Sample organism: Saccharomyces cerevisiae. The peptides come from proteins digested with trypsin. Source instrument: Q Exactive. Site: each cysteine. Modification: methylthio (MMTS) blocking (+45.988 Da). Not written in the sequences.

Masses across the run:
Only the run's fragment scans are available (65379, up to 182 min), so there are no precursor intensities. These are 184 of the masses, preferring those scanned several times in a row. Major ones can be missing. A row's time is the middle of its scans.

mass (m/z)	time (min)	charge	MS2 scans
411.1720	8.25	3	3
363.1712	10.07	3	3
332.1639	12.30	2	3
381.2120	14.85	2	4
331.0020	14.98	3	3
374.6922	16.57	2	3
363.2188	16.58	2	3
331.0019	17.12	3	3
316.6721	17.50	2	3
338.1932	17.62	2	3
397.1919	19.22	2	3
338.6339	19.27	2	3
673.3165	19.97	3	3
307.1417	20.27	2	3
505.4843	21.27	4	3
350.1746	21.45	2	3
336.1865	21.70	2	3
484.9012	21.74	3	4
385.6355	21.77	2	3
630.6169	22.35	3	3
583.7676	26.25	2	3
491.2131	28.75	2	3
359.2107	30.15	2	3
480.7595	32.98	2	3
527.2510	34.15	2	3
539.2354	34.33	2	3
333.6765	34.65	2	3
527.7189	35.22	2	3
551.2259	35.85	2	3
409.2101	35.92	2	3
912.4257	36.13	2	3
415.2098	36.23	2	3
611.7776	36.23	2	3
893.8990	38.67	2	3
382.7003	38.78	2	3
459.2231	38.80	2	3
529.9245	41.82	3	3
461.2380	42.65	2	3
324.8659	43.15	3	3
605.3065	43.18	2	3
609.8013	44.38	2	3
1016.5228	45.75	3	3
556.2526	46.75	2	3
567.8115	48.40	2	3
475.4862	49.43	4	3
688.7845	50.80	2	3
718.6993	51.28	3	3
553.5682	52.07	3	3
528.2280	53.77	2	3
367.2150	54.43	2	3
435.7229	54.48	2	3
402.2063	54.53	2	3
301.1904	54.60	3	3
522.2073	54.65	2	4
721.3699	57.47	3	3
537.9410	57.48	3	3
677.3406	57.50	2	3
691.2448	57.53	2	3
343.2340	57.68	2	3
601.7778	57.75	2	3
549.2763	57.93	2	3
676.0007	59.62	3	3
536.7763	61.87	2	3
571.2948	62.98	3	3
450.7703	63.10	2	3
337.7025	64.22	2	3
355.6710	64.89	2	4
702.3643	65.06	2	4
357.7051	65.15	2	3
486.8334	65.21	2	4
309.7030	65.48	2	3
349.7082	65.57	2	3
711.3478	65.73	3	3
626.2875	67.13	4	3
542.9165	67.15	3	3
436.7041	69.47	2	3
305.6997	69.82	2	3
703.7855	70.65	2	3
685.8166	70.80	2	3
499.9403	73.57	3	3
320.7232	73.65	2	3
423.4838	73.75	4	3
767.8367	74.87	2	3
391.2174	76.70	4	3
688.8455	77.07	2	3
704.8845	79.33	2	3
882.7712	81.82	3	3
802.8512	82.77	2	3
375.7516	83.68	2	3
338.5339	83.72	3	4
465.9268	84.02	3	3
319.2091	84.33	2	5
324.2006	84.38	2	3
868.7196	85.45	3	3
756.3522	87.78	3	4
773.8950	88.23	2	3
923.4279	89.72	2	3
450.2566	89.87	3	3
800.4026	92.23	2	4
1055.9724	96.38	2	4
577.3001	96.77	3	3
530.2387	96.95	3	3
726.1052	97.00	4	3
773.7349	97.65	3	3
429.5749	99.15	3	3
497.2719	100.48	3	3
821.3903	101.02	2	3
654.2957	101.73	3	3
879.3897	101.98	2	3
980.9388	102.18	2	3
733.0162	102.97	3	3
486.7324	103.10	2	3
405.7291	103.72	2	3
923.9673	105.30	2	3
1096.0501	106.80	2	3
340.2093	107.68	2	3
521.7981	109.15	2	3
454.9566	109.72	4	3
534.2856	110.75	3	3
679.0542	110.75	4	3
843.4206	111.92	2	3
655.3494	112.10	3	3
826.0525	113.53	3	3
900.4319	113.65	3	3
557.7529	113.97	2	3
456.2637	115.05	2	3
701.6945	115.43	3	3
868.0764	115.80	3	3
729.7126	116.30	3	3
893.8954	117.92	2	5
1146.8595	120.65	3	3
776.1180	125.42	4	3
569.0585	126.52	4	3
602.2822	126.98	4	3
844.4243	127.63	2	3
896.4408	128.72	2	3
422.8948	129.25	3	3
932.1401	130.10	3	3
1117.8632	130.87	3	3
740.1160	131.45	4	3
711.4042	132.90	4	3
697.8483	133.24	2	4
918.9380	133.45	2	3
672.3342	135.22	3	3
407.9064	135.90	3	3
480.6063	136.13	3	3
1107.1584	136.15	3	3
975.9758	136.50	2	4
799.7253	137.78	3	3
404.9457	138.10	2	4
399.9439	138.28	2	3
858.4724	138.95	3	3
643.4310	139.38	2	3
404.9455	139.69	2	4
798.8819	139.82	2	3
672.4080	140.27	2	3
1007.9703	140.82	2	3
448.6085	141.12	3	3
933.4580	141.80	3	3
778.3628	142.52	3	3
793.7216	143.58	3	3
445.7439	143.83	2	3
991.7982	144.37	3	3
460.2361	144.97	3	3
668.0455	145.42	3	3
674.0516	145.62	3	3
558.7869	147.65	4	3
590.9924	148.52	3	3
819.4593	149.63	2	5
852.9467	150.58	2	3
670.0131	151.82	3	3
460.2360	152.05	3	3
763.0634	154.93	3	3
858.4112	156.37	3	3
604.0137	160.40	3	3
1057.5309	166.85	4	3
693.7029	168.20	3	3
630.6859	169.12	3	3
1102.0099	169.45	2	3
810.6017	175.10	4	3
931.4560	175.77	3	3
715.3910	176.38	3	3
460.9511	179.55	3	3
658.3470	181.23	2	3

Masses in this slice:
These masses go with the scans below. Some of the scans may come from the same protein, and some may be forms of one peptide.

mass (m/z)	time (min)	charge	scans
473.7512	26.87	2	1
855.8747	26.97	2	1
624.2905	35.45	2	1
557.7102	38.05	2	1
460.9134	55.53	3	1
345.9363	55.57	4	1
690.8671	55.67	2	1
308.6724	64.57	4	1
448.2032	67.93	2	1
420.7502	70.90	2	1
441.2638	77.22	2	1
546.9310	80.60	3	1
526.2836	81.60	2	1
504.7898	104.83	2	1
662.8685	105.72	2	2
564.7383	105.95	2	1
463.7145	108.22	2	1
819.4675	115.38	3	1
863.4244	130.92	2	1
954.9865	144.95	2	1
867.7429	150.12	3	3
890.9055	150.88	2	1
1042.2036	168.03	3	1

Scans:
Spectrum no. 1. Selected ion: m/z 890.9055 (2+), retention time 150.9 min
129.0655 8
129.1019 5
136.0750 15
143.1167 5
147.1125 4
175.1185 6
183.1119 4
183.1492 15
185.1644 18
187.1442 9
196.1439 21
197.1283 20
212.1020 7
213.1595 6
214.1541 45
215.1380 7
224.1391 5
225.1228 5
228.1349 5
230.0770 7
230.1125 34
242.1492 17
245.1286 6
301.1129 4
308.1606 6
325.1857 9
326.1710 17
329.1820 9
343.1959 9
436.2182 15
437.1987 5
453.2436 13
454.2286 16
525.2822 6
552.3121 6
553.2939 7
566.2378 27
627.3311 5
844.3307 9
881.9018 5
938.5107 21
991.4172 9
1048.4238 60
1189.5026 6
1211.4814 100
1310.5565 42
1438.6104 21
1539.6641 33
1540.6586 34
Best hit: QITQVYGFYDECLR - very high
From: Serine/threonine-protein phosphatase PP2A-1 catalytic subunit (PPH21, P23594) (or a close relative)
Fragment matches:
mz,ion
1211.4814,y9
1048.4238,y8
214.1541,a2
1310.5565,y10
230.1125,int. TQ
1540.6586,y12 isotope
1539.6641,y12
566.2378,y4
1438.6104,y11
197.1283,int. IT-H2O
326.1710,b3-NH3
242.1492,b2
454.2286,b4-NH3
136.0750,immonium Y
453.2436,b4-H2O
325.1857,b3-H2O
343.1959,b3
844.3307,y6
329.1820,int. TQV
187.1442,int. IT-CO
553.2939,b5-NH3
215.1380,int. IT
212.1020,int. TQ-H2O
175.1185,y1
552.3121,b5-H2O
224.1391,b2-H2O
881.9018,parent-H2O 2+
437.1987,y3
228.1349,int. QV
225.1228,b2-NH3

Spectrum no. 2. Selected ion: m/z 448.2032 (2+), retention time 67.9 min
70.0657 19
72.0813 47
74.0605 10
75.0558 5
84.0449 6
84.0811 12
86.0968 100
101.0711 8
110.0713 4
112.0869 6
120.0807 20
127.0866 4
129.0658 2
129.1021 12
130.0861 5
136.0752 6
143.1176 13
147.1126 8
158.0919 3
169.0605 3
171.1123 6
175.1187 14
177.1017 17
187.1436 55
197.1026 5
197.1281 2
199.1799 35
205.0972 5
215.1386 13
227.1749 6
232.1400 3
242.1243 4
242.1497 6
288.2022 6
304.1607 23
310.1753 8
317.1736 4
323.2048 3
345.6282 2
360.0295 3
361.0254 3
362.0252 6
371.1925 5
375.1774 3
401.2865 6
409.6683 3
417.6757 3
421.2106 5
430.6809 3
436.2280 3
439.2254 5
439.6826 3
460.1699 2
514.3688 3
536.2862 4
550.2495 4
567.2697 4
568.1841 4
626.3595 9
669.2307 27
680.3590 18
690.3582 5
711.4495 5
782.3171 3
Best hit: LITCDER - very high
From: NET1-associated nuclear protein 1 (NAN1, Q02931)
Fragment matches:
mz,ion
86.0968,immonium L/I
199.1799,a2
669.2307,y5
304.1607,y2
175.1187,y1
74.0605,immonium T
112.0869,immonium R-NH3
227.1749,b2
84.0449,immonium E-H2O
568.1841,y4
782.3171,y6
158.0919,y1-NH3

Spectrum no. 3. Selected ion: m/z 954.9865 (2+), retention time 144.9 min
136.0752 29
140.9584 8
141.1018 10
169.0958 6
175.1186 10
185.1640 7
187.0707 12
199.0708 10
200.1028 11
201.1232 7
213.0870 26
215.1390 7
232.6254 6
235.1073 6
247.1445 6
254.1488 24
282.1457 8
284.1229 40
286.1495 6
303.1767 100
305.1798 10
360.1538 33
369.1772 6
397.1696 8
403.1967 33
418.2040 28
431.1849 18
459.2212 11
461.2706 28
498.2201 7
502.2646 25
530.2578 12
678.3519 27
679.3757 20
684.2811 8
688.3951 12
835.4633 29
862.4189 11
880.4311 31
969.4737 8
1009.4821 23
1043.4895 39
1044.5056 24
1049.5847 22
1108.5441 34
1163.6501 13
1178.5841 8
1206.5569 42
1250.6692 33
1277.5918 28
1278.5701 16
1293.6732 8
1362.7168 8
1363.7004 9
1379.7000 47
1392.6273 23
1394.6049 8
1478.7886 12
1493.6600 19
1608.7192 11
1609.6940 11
Best hit: APDFVESNTIFNLNTVK - very high
From: Cytochrome c oxidase subunit 1 (COX1, P00401)
Fragment matches:
mz,ion
1379.7000,y12
284.1229,b3
403.1967,a4
1250.6692,y11
360.1538,int. PDF
835.4633,y7
461.2706,y4
502.2646,a5
1049.5847,y9
431.1849,b4
1163.6501,y10
530.2578,b5
688.3951,y6
1478.7886,y13
862.4189,y15-NH3 2+
459.2212,int. PDFV
141.1018,a2
169.0958,b2

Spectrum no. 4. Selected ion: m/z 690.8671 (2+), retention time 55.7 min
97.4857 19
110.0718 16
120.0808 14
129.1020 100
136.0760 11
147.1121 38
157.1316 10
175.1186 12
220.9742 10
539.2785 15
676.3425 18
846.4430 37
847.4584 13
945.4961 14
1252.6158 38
Best hit: KGSYVGIHSTGFK - high
From: ATP-dependent RNA helicase SUB2 (SUB2, Q07478)
Fragment matches:
mz,ion
129.1020,y1-H2O
1252.6158,y12
147.1121,y1
846.4430,y8
676.3425,y6
110.0718,immonium H
539.2785,y5
120.0808,immonium F
136.0760,immonium Y

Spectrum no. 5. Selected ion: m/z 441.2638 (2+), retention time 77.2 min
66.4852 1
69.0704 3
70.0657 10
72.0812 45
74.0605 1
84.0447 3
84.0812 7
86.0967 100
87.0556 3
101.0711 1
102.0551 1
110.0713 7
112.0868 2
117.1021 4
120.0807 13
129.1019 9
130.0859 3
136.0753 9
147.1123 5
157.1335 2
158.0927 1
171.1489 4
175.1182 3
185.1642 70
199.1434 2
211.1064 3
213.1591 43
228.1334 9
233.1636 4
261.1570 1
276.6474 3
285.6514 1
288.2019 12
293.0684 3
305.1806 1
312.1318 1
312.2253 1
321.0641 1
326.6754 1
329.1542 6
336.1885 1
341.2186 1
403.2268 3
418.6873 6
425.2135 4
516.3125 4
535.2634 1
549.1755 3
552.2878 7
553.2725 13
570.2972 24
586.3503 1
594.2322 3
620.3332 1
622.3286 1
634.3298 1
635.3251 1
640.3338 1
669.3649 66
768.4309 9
Best hit: unknown

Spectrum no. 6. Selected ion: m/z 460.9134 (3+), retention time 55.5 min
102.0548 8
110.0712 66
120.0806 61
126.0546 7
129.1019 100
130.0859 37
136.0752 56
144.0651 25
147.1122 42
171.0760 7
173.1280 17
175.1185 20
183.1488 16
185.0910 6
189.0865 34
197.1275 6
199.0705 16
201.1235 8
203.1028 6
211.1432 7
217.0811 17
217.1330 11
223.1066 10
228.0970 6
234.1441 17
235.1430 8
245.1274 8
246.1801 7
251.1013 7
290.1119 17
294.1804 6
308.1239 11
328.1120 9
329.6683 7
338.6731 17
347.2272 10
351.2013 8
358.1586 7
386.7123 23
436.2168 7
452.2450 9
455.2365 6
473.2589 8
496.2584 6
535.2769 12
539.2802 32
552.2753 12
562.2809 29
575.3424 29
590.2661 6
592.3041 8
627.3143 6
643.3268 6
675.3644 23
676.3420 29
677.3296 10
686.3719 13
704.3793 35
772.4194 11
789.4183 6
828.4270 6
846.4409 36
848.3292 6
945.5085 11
Same neutral mass as scan 4, at another charge and at about the same time. Shared peaks include scan 4's y1, y5, y6 and y8.
Best hit: KGSYVGIHSTGFK - very high
From: ATP-dependent RNA helicase SUB2 (SUB2, Q07478)
Fragment matches:
mz,ion
129.1019,y1-H2O
110.0712,immonium H
120.0806,immonium F
136.0752,immonium Y
147.1122,y1
130.0859,y1-NH3
846.4409,y8
189.0865,int. ST
539.2802,y5
676.3420,y6
290.1119,int. GSY-H2O
338.6731,y6 2+
308.1239,int. GSY
945.5085,y9
223.1066,int. SY-CO
452.2450,y4
351.2013,y3
592.3041,b6
473.2589,y9 2+
251.1013,int. SY
436.2168,b4
329.6683,y6-H2O 2+
171.0760,int. ST-H2O
455.2365,parent-NH3 3+
789.4183,y7
828.4270,y8-H2O
294.1804,y2

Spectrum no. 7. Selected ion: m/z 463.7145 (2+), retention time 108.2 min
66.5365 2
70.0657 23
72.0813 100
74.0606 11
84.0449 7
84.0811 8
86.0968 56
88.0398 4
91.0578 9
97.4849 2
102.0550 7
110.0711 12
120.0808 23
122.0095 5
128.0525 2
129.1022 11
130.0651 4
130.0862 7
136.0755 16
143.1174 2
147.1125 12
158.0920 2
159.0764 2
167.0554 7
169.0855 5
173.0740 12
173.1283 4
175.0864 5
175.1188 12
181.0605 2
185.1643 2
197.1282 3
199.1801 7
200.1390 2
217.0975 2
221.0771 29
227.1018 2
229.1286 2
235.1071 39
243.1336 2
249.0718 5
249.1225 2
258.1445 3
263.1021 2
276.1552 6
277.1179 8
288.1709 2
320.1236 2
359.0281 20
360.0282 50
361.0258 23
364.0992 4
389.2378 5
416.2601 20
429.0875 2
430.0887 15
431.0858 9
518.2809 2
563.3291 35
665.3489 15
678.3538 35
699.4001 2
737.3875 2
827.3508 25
Best hit: VCDFGLAR - very high
From: Mitogen-activated protein kinase FUS3 (FUS3, P16892) (or a close relative)
Fragment matches:
mz,ion
72.0813,immonium V
86.0968,immonium L/I
235.1071,int. DF-CO
563.3291,y5
678.3538,y6
221.0771,a2
827.3508,y7
120.0808,immonium F
416.2601,y4
175.1188,y1
249.0718,b2
88.0398,immonium D
364.0992,b3
320.1236,int. DFG
158.0920,y1-NH3
263.1021,int. DF
229.1286,y2-NH3

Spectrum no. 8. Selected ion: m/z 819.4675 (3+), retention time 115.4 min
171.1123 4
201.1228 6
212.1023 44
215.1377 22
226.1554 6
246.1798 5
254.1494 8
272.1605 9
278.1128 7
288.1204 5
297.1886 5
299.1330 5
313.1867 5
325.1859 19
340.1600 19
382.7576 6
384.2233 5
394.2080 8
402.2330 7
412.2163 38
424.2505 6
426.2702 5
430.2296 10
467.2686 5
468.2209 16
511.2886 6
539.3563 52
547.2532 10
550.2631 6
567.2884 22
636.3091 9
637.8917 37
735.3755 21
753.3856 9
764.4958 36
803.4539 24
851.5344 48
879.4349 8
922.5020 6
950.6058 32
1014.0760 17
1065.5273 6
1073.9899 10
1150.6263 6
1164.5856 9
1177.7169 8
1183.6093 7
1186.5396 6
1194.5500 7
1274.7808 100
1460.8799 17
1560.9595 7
Best hit: TGLGTPNQQVSVPNIVSPKPPVVK - high
From: COPII coat assembly protein SEC16 (SEC16, P48415)
Fragment matches:
mz,ion
1274.7808,y12
539.3563,y5
851.5344,y8
212.1023,int. PN
412.2163,b5-H2O
637.8917,y12 2+
764.4958,y7
950.6058,y9
567.2884,int. PNQQV
325.1859,int. PNI
340.1600,int. PNQ
1014.0760,y19 2+
1460.8799,y14
468.2209,int. PNQQ
430.2296,b5
272.1605,b3
1164.5856,b12-H2O
879.4349,b9-H2O
254.1494,b3-H2O
1177.7169,y11
402.2330,a5
1065.5273,b11-H2O
226.1554,int. PK
382.7576,y7 2+
511.2886,int. PNIVS
426.2702,y8 2+
246.1798,y2
313.1867,int. SPK
171.1123,int. GL

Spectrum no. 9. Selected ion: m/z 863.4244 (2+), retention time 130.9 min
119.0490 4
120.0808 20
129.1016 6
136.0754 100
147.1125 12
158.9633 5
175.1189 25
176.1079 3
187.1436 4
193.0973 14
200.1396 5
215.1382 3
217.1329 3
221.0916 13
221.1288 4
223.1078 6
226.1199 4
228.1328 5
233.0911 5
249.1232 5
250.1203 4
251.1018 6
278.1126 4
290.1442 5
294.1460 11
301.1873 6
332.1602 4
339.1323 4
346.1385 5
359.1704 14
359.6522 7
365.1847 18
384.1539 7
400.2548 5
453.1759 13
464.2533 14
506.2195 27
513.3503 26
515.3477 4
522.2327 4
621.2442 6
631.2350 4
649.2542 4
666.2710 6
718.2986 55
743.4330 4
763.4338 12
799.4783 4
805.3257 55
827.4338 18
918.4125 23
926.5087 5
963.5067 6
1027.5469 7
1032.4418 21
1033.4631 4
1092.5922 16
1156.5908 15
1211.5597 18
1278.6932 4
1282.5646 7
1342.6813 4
Best hit: GYYSVETVSYLVAM(ox)K - very high
From: Serine/threonine-protein phosphatase PP2A-1 catalytic subunit (PPH21, P23594) (or a close relative)
Fragment matches:
mz,ion
136.0754,immonium Y
365.1847,y3
827.4338,y7
1092.5922,y10-CH4SO
1156.5908,y10
464.2533,y4
193.0973,a2
221.0916,b2
453.1759,b4-H2O
763.4338,y7-CH4SO
147.1125,y1
294.1460,y2
1027.5469,y9
384.1539,b3
129.1016,y1-H2O
301.1873,y3-CH4SO
400.2548,y4-CH4SO
1342.6813,y12
1278.6932,y12-CH4SO

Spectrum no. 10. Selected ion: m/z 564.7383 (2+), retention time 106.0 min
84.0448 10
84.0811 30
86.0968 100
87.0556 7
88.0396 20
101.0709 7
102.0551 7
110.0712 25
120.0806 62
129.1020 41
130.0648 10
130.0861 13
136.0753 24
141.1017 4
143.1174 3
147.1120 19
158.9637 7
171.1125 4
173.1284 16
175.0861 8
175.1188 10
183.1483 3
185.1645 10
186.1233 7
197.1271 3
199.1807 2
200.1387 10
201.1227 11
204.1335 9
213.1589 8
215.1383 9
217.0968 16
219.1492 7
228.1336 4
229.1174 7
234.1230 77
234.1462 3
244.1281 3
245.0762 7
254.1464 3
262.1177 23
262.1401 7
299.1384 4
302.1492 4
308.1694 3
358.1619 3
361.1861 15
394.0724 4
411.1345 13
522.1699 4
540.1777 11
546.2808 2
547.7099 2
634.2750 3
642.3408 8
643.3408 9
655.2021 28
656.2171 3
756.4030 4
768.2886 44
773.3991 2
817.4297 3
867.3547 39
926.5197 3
Best hit: NFVIDECDK - very high
From: ATP-dependent RNA helicase SUB2 (SUB2, Q07478)
Fragment matches:
mz,ion
86.0968,immonium L/I
234.1230,a2
120.0806,immonium F
768.2886,y6
129.1020,y1-H2O
84.0811,immonium K-NH3
655.2021,y5
262.1177,b2
88.0396,immonium D
147.1120,y1
361.1861,b3
130.0861,y1-NH3
411.1345,y3
540.1777,y4
201.1227,int. ID-CO
185.1645,int. VI-CO
84.0448,immonium E-H2O
213.1589,int. VI
87.0556,a1
102.0551,immonium E
229.1174,int. ID
245.0762,int. DE
262.1401,y2
394.0724,int. DEC
522.1699,y4-H2O
358.1619,int. IDE
244.1281,y2-H2O

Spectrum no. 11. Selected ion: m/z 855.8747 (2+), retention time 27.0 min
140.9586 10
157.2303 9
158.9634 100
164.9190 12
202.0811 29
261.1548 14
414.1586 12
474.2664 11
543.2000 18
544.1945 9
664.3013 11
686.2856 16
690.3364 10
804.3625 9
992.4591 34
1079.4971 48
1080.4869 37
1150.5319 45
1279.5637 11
Best hit: ETSNEASSTNSENVNK - high
From: ATP-dependent bile acid permease (YBT1, P32386)
Fragment matches:
mz,ion
1079.4971,y10
1150.5319,y11
992.4591,y9
202.0811,int. SN
543.2000,b5-H2O
261.1548,y2
414.1586,b4-H2O
1279.5637,y12
474.2664,y4
690.3364,y6
544.1945,b5-NH3

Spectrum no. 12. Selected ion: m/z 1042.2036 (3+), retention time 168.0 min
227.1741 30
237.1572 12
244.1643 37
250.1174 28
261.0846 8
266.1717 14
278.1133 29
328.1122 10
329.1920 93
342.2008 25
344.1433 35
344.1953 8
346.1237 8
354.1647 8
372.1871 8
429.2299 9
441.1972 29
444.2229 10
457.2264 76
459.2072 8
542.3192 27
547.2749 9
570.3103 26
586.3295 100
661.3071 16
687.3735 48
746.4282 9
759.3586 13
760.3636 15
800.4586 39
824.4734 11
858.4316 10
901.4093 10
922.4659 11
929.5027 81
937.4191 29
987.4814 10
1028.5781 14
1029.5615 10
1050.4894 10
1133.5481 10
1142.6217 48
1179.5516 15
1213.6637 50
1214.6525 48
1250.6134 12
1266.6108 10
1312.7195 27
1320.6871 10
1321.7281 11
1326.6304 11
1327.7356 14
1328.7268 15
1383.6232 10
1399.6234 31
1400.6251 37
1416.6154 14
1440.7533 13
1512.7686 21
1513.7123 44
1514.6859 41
Best hit: NYSTTQEILEFITAAQVANVELTPSNIR via the M+2 peak - high; else NYSTTQEILEFITAAQ(deam)VANVELTPSNIR via the M+1 peak - very low
The 1 Da shift has two readings: isotope or deamidation.
From: DNA-directed RNA polymerase III subunit RPC6 (RPC34, P32910)
Fragment matches under the best match:
mz,ion
586.3295,y5
929.5027,y8
1213.6637,y11
1214.6525,y22 2+
1142.6217,y10
687.3735,y6
800.4586,y7
227.1741,int. IL
937.4191,b8
278.1133,b2
250.1174,a2
1312.7195,y12
342.2008,int. VEL
1179.5516,b10
1028.5781,y9
1440.7533,y13
1326.6304,b11
1320.6871,y24-NH3 2+
1050.4894,b9
261.0846,b2-NH3
344.1953,y6 2+
372.1871,int. TAAQ

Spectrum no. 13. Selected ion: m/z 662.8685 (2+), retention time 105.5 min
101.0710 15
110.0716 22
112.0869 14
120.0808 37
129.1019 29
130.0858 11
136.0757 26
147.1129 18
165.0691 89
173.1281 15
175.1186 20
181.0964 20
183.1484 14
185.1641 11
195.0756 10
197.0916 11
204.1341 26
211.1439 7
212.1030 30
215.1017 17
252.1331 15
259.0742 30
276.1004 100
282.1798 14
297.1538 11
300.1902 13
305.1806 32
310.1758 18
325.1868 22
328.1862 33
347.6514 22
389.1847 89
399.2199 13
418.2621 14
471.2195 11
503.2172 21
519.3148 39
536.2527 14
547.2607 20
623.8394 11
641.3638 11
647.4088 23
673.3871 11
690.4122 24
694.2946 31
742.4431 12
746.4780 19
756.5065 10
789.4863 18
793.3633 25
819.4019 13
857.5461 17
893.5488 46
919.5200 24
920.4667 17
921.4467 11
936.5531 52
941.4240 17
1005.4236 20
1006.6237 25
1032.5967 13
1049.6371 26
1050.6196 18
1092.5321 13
Best hit: unknown

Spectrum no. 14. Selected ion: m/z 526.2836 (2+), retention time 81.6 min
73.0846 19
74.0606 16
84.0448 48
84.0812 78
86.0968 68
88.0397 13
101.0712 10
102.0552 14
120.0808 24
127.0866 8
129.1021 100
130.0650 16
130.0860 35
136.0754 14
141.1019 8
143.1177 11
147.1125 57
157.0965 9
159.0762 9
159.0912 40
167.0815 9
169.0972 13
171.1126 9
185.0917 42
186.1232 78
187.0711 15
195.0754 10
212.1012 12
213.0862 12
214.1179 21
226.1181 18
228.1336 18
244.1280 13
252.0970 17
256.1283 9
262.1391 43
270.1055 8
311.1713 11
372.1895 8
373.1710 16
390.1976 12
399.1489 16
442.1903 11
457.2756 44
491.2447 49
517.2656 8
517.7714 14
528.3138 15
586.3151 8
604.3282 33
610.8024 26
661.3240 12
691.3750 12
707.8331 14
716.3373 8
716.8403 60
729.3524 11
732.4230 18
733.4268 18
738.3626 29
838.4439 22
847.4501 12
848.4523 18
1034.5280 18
Best hit: NVFYAPNVK - very high
From: DNA-directed RNA polymerase III subunit RPC6 (RPC34, P32910)
Fragment matches:
mz,ion
129.1021,y1-H2O
186.1232,a2
84.0812,immonium K-NH3
147.1125,y1
457.2756,y4
130.0860,y1-NH3
120.0808,immonium F
838.4439,y7
214.1179,b2
528.3138,y5
517.7714,parent-NH3 2+
136.0754,immonium Y
691.3750,y6
311.1713,int. PNV

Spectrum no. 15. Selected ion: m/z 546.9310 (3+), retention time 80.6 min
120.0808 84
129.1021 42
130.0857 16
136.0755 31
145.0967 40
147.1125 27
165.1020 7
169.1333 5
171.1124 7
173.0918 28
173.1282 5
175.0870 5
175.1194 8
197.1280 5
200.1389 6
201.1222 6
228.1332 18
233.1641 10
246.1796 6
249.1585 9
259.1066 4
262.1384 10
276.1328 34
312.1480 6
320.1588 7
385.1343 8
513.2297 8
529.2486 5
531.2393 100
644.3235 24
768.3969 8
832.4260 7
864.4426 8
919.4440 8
Best hit: unassigned

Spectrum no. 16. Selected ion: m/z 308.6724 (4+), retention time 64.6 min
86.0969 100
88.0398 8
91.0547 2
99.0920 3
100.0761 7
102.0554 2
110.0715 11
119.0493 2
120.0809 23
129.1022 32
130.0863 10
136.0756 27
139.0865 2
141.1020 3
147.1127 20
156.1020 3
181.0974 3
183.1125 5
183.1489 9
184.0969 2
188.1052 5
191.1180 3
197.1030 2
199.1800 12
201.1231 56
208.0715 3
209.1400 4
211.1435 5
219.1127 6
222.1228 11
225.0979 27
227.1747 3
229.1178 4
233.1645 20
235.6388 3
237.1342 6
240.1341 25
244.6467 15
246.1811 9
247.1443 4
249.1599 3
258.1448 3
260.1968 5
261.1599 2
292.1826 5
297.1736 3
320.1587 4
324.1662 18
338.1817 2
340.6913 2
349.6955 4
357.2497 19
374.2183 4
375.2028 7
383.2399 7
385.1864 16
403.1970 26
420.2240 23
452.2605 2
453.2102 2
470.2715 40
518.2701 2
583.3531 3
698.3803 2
Best hit: EKYIDLSHVK - very high
From: ATP-dependent RNA helicase SUB2 (SUB2, Q07478)
Fragment matches:
mz,ion
86.0969,immonium L/I
201.1231,int. LS
470.2715,y4
129.1022,y1-H2O
225.0979,int. SH
136.0756,immonium Y
403.1970,b3-H2O
240.1341,b2-H2O
147.1127,y1
324.1662,int. SHV
110.0715,immonium H
130.0863,y1-NH3
246.1811,y2
88.0398,immonium D
383.2399,y3
237.1342,int. HV
183.1125,int. LS-H2O
292.1826,y5 2+
229.1178,int. ID
209.1400,int. HV-CO
349.6955,y6 2+
235.6388,y4 2+
258.1448,b2
583.3531,y5
453.2102,int. DLSH
197.1030,int. SH-CO
338.1817,int. LSH
452.2605,y4-H2O
340.6913,y6-H2O 2+
698.3803,y6
102.0554,a1

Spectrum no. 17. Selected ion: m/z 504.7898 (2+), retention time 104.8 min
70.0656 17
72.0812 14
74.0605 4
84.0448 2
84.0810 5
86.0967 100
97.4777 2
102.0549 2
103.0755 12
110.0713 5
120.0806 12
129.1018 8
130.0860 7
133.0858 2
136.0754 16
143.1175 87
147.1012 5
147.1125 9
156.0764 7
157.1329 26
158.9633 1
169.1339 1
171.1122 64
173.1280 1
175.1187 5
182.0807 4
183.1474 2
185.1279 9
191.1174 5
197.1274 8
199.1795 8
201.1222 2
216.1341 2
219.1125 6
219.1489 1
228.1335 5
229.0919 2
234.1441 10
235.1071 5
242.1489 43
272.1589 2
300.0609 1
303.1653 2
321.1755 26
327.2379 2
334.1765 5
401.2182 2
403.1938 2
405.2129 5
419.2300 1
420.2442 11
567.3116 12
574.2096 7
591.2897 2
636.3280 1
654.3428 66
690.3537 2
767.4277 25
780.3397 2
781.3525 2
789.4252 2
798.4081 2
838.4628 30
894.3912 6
Best hit: GLAISFVSSK - very high
From: ATP-dependent RNA helicase SUB2 (SUB2, Q07478)
Fragment matches:
mz,ion
86.0967,immonium L/I
143.1175,a2
654.3428,y6
171.1122,b2
242.1489,b3
838.4628,y8
157.1329,int. LA-CO
321.1755,y3
767.4277,y7
72.0812,immonium V
120.0806,immonium F
567.3116,y5
420.2442,y4
234.1441,y2
147.1125,y1
185.1279,int. LA
129.1018,y1-H2O
130.0860,y1-NH3
84.0810,immonium K-NH3
334.1765,int. SFV
235.1071,int. SF
201.1222,int. IS
303.1653,y3-H2O
216.1341,y2-H2O
272.1589,int. AIS
636.3280,y6-H2O
419.2300,int. AISF
173.1280,int. IS-CO

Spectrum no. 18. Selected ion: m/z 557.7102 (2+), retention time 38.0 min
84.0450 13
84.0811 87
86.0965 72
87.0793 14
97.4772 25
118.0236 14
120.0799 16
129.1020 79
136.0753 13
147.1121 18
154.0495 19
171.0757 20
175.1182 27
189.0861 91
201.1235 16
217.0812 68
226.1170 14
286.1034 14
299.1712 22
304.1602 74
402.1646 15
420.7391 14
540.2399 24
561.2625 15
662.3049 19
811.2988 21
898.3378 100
Best hit: SESCTAADER - very high
From: COPII coat assembly protein SEC16 (SEC16, P48415)
Fragment matches:
mz,ion
898.3378,y8
189.0861,a2
304.1602,y2
217.0812,b2
175.1182,y1
811.2988,y7
662.3049,y6
561.2625,y5
402.1646,y3-NH3
286.1034,b3-H2O
84.0450,immonium E-H2O

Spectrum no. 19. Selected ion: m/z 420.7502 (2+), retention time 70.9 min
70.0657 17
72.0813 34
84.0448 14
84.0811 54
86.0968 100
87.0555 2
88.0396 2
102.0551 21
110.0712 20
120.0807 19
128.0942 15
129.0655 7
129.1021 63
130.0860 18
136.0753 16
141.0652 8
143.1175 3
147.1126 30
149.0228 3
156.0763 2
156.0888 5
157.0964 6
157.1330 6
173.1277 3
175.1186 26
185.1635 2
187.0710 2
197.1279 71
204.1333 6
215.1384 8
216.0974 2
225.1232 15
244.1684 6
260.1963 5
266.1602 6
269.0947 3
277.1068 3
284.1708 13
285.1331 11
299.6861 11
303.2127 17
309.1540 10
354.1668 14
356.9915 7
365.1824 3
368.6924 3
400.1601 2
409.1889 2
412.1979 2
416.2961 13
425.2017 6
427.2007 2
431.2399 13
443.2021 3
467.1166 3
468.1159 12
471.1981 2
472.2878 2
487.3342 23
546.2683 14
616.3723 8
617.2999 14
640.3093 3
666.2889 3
Best hit: (pyro)-QLEALKR - very high
From: Cytidine deaminase (CDD1, Q06549)
Fragment matches:
mz,ion
86.0968,immonium L/I
197.1279,a2
84.0811,immonium K-NH3
175.1186,y1
487.3342,y4
102.0551,immonium E
303.2127,y2
225.1232,b2
84.0448,a1
354.1668,b3
416.2961,y3
299.6861,y5-H2O 2+
616.3723,y5
425.2017,b4
244.1684,y4 2+

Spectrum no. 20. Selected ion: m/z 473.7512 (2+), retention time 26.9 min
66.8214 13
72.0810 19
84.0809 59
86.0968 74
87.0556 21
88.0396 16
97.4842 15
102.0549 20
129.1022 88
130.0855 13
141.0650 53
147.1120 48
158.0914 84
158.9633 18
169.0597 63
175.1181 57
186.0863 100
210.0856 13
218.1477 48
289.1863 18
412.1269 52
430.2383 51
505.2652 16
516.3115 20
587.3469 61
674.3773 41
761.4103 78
Best hit: ANSSANLAAK - very high
From: ATP-dependent bile acid permease (YBT1, P32386)
Fragment matches:
mz,ion
186.0863,b2
129.1022,y1-H2O
158.0914,a2
761.4103,y8
86.0968,immonium L/I
169.0597,b2-NH3
587.3469,y6
84.0809,immonium K-NH3
147.1120,y1
218.1477,y2
674.3773,y7
87.0556,immonium N
516.3115,y5
289.1863,y3
130.0855,y1-NH3

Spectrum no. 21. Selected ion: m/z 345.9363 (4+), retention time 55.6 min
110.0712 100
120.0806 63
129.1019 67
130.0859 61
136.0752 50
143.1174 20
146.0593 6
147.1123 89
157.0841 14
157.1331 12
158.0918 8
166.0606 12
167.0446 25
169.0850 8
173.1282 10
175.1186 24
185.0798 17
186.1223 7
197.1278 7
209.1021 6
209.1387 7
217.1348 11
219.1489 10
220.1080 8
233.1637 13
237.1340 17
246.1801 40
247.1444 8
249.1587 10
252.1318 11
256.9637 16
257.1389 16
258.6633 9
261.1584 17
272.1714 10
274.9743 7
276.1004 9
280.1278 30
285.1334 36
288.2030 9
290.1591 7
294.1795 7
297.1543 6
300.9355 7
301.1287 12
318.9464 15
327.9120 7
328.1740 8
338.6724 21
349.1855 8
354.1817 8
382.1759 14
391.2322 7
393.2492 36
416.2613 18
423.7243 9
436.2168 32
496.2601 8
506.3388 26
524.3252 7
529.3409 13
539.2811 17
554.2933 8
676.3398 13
The same neutral mass as scan 6, at another charge and at about the same time. The peaks in common include scan 6's b4, y1, y2, y5, y6 and y6 2+.
Best hit: KGSYVGIHSTGFK - very high
From: ATP-dependent RNA helicase SUB2 (SUB2, Q07478)
Fragment matches:
mz,ion
110.0712,immonium H
147.1123,y1
129.1019,y1-H2O
120.0806,immonium F
130.0859,y1-NH3
136.0752,immonium Y
436.2168,b4
338.6724,y6 2+
539.2811,y5
676.3398,y6
423.7243,y8 2+
186.1223,b2
294.1795,y2

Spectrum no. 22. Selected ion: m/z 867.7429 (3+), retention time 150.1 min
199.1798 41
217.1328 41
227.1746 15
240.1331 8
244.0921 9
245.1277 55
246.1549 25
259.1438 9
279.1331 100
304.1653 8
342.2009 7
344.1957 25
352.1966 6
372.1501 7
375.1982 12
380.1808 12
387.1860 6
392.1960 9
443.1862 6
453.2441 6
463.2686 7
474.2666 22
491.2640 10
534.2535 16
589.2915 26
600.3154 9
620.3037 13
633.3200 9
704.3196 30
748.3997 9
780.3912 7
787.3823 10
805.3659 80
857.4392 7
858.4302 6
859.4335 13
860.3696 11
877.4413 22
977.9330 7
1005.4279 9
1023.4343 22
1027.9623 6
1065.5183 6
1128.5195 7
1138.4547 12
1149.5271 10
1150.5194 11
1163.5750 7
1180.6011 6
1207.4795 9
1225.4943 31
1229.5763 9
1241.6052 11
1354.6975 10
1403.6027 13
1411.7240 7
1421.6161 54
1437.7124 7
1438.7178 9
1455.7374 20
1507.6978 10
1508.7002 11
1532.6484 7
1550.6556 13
Best hit: not identified

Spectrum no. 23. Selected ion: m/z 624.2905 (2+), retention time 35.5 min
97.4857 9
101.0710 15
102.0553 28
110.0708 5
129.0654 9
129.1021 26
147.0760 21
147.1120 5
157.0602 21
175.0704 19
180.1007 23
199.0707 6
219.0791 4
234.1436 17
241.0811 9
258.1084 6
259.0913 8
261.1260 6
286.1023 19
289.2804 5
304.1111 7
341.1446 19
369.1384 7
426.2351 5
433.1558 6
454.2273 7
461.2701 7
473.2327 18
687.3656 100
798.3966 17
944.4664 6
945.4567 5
Best hit: SSEEQPENISK - very high
From: COPII coat assembly protein SEC16 (SEC16, P48415)
Fragment matches:
mz,ion
687.3656,y6
102.0553,immonium E
129.1021,y1-H2O
157.0602,b2-H2O
147.0760,a2
175.0704,b2
341.1446,int. PEN
286.1023,b3-H2O
234.1436,y2
798.3966,y7-NH3
101.0710,immonium Q
241.0811,int. EE-H2O
259.0913,int. EE
454.2273,int. PENI
461.2701,y4
304.1111,b3
944.4664,y8
258.1084,int. EQ
433.1558,b4
147.1120,y1

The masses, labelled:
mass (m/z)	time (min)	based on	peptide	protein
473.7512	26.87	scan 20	ANSSANLAAK	YBT1
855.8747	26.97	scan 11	ETSNEASSTNSENVNK	YBT1
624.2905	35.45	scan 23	SSEEQPENISK	SEC16
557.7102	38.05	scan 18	SESCTAADER	SEC16
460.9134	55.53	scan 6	KGSYVGIHSTGFK	SUB2
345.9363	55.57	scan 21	KGSYVGIHSTGFK	SUB2
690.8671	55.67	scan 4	KGSYVGIHSTGFK	SUB2
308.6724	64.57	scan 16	EKYIDLSHVK	SUB2
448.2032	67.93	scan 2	LITCDER	NAN1
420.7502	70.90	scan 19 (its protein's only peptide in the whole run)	(pyro)-QLEALKR	CDD1 (rests on one peptide)
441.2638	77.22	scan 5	unknown	-
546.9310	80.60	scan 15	unknown	-
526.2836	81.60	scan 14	NVFYAPNVK	RPC34
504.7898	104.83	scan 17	GLAISFVSSK	SUB2
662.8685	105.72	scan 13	unknown	-
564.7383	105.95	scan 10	NFVIDECDK	SUB2
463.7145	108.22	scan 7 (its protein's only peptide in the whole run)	VCDFGLAR	FUS3 (or a close relative) (rests on one peptide)
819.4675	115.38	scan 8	TGLGTPNQQVSVPNIVSPKPPVVK	SEC16
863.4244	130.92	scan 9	GYYSVETVSYLVAM(ox)K	PPH21 (or a close relative)
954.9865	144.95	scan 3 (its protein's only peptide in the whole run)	APDFVESNTIFNLNTVK	COX1 (rests on one peptide)
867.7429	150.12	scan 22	unknown	-
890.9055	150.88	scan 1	QITQVYGFYDECLR	PPH21 (or a close relative)
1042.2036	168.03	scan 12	NYSTTQEILEFITAAQVANVELTPSNIR via the M+2 peak	RPC34

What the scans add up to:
- Scans 1 and 9: 2 peptides of Serine/threonine-protein phosphatase PP2A-1 catalytic subunit (PPH21, P23594). These scans cover residues 150-164 and 182-195 of its 369 residues. Each could also come from a close relative.
- Scans 4, 6, 10, 16, 17 and 21: 4 peptides of ATP-dependent RNA helicase SUB2 (SUB2, Q07478). These scans cover residues 53-65, 201-219 and 404-413 of its 446 residues.
- Scans 8, 18 and 23: 3 peptides of COPII coat assembly protein SEC16 (SEC16, P48415). These scans cover residues 358-367, 591-614 and 1769-1779 of its 2195 residues.
- Scans 11 and 20: 2 peptides of ATP-dependent bile acid permease (YBT1, P32386). These scans cover residues 942-951 and 1509-1524 of its 1661 residues.
- Scans 12 and 14: 2 peptides of DNA-directed RNA polymerase III subunit RPC6 (RPC34, P32910). These scans cover residues 205-241 of its 317 residues.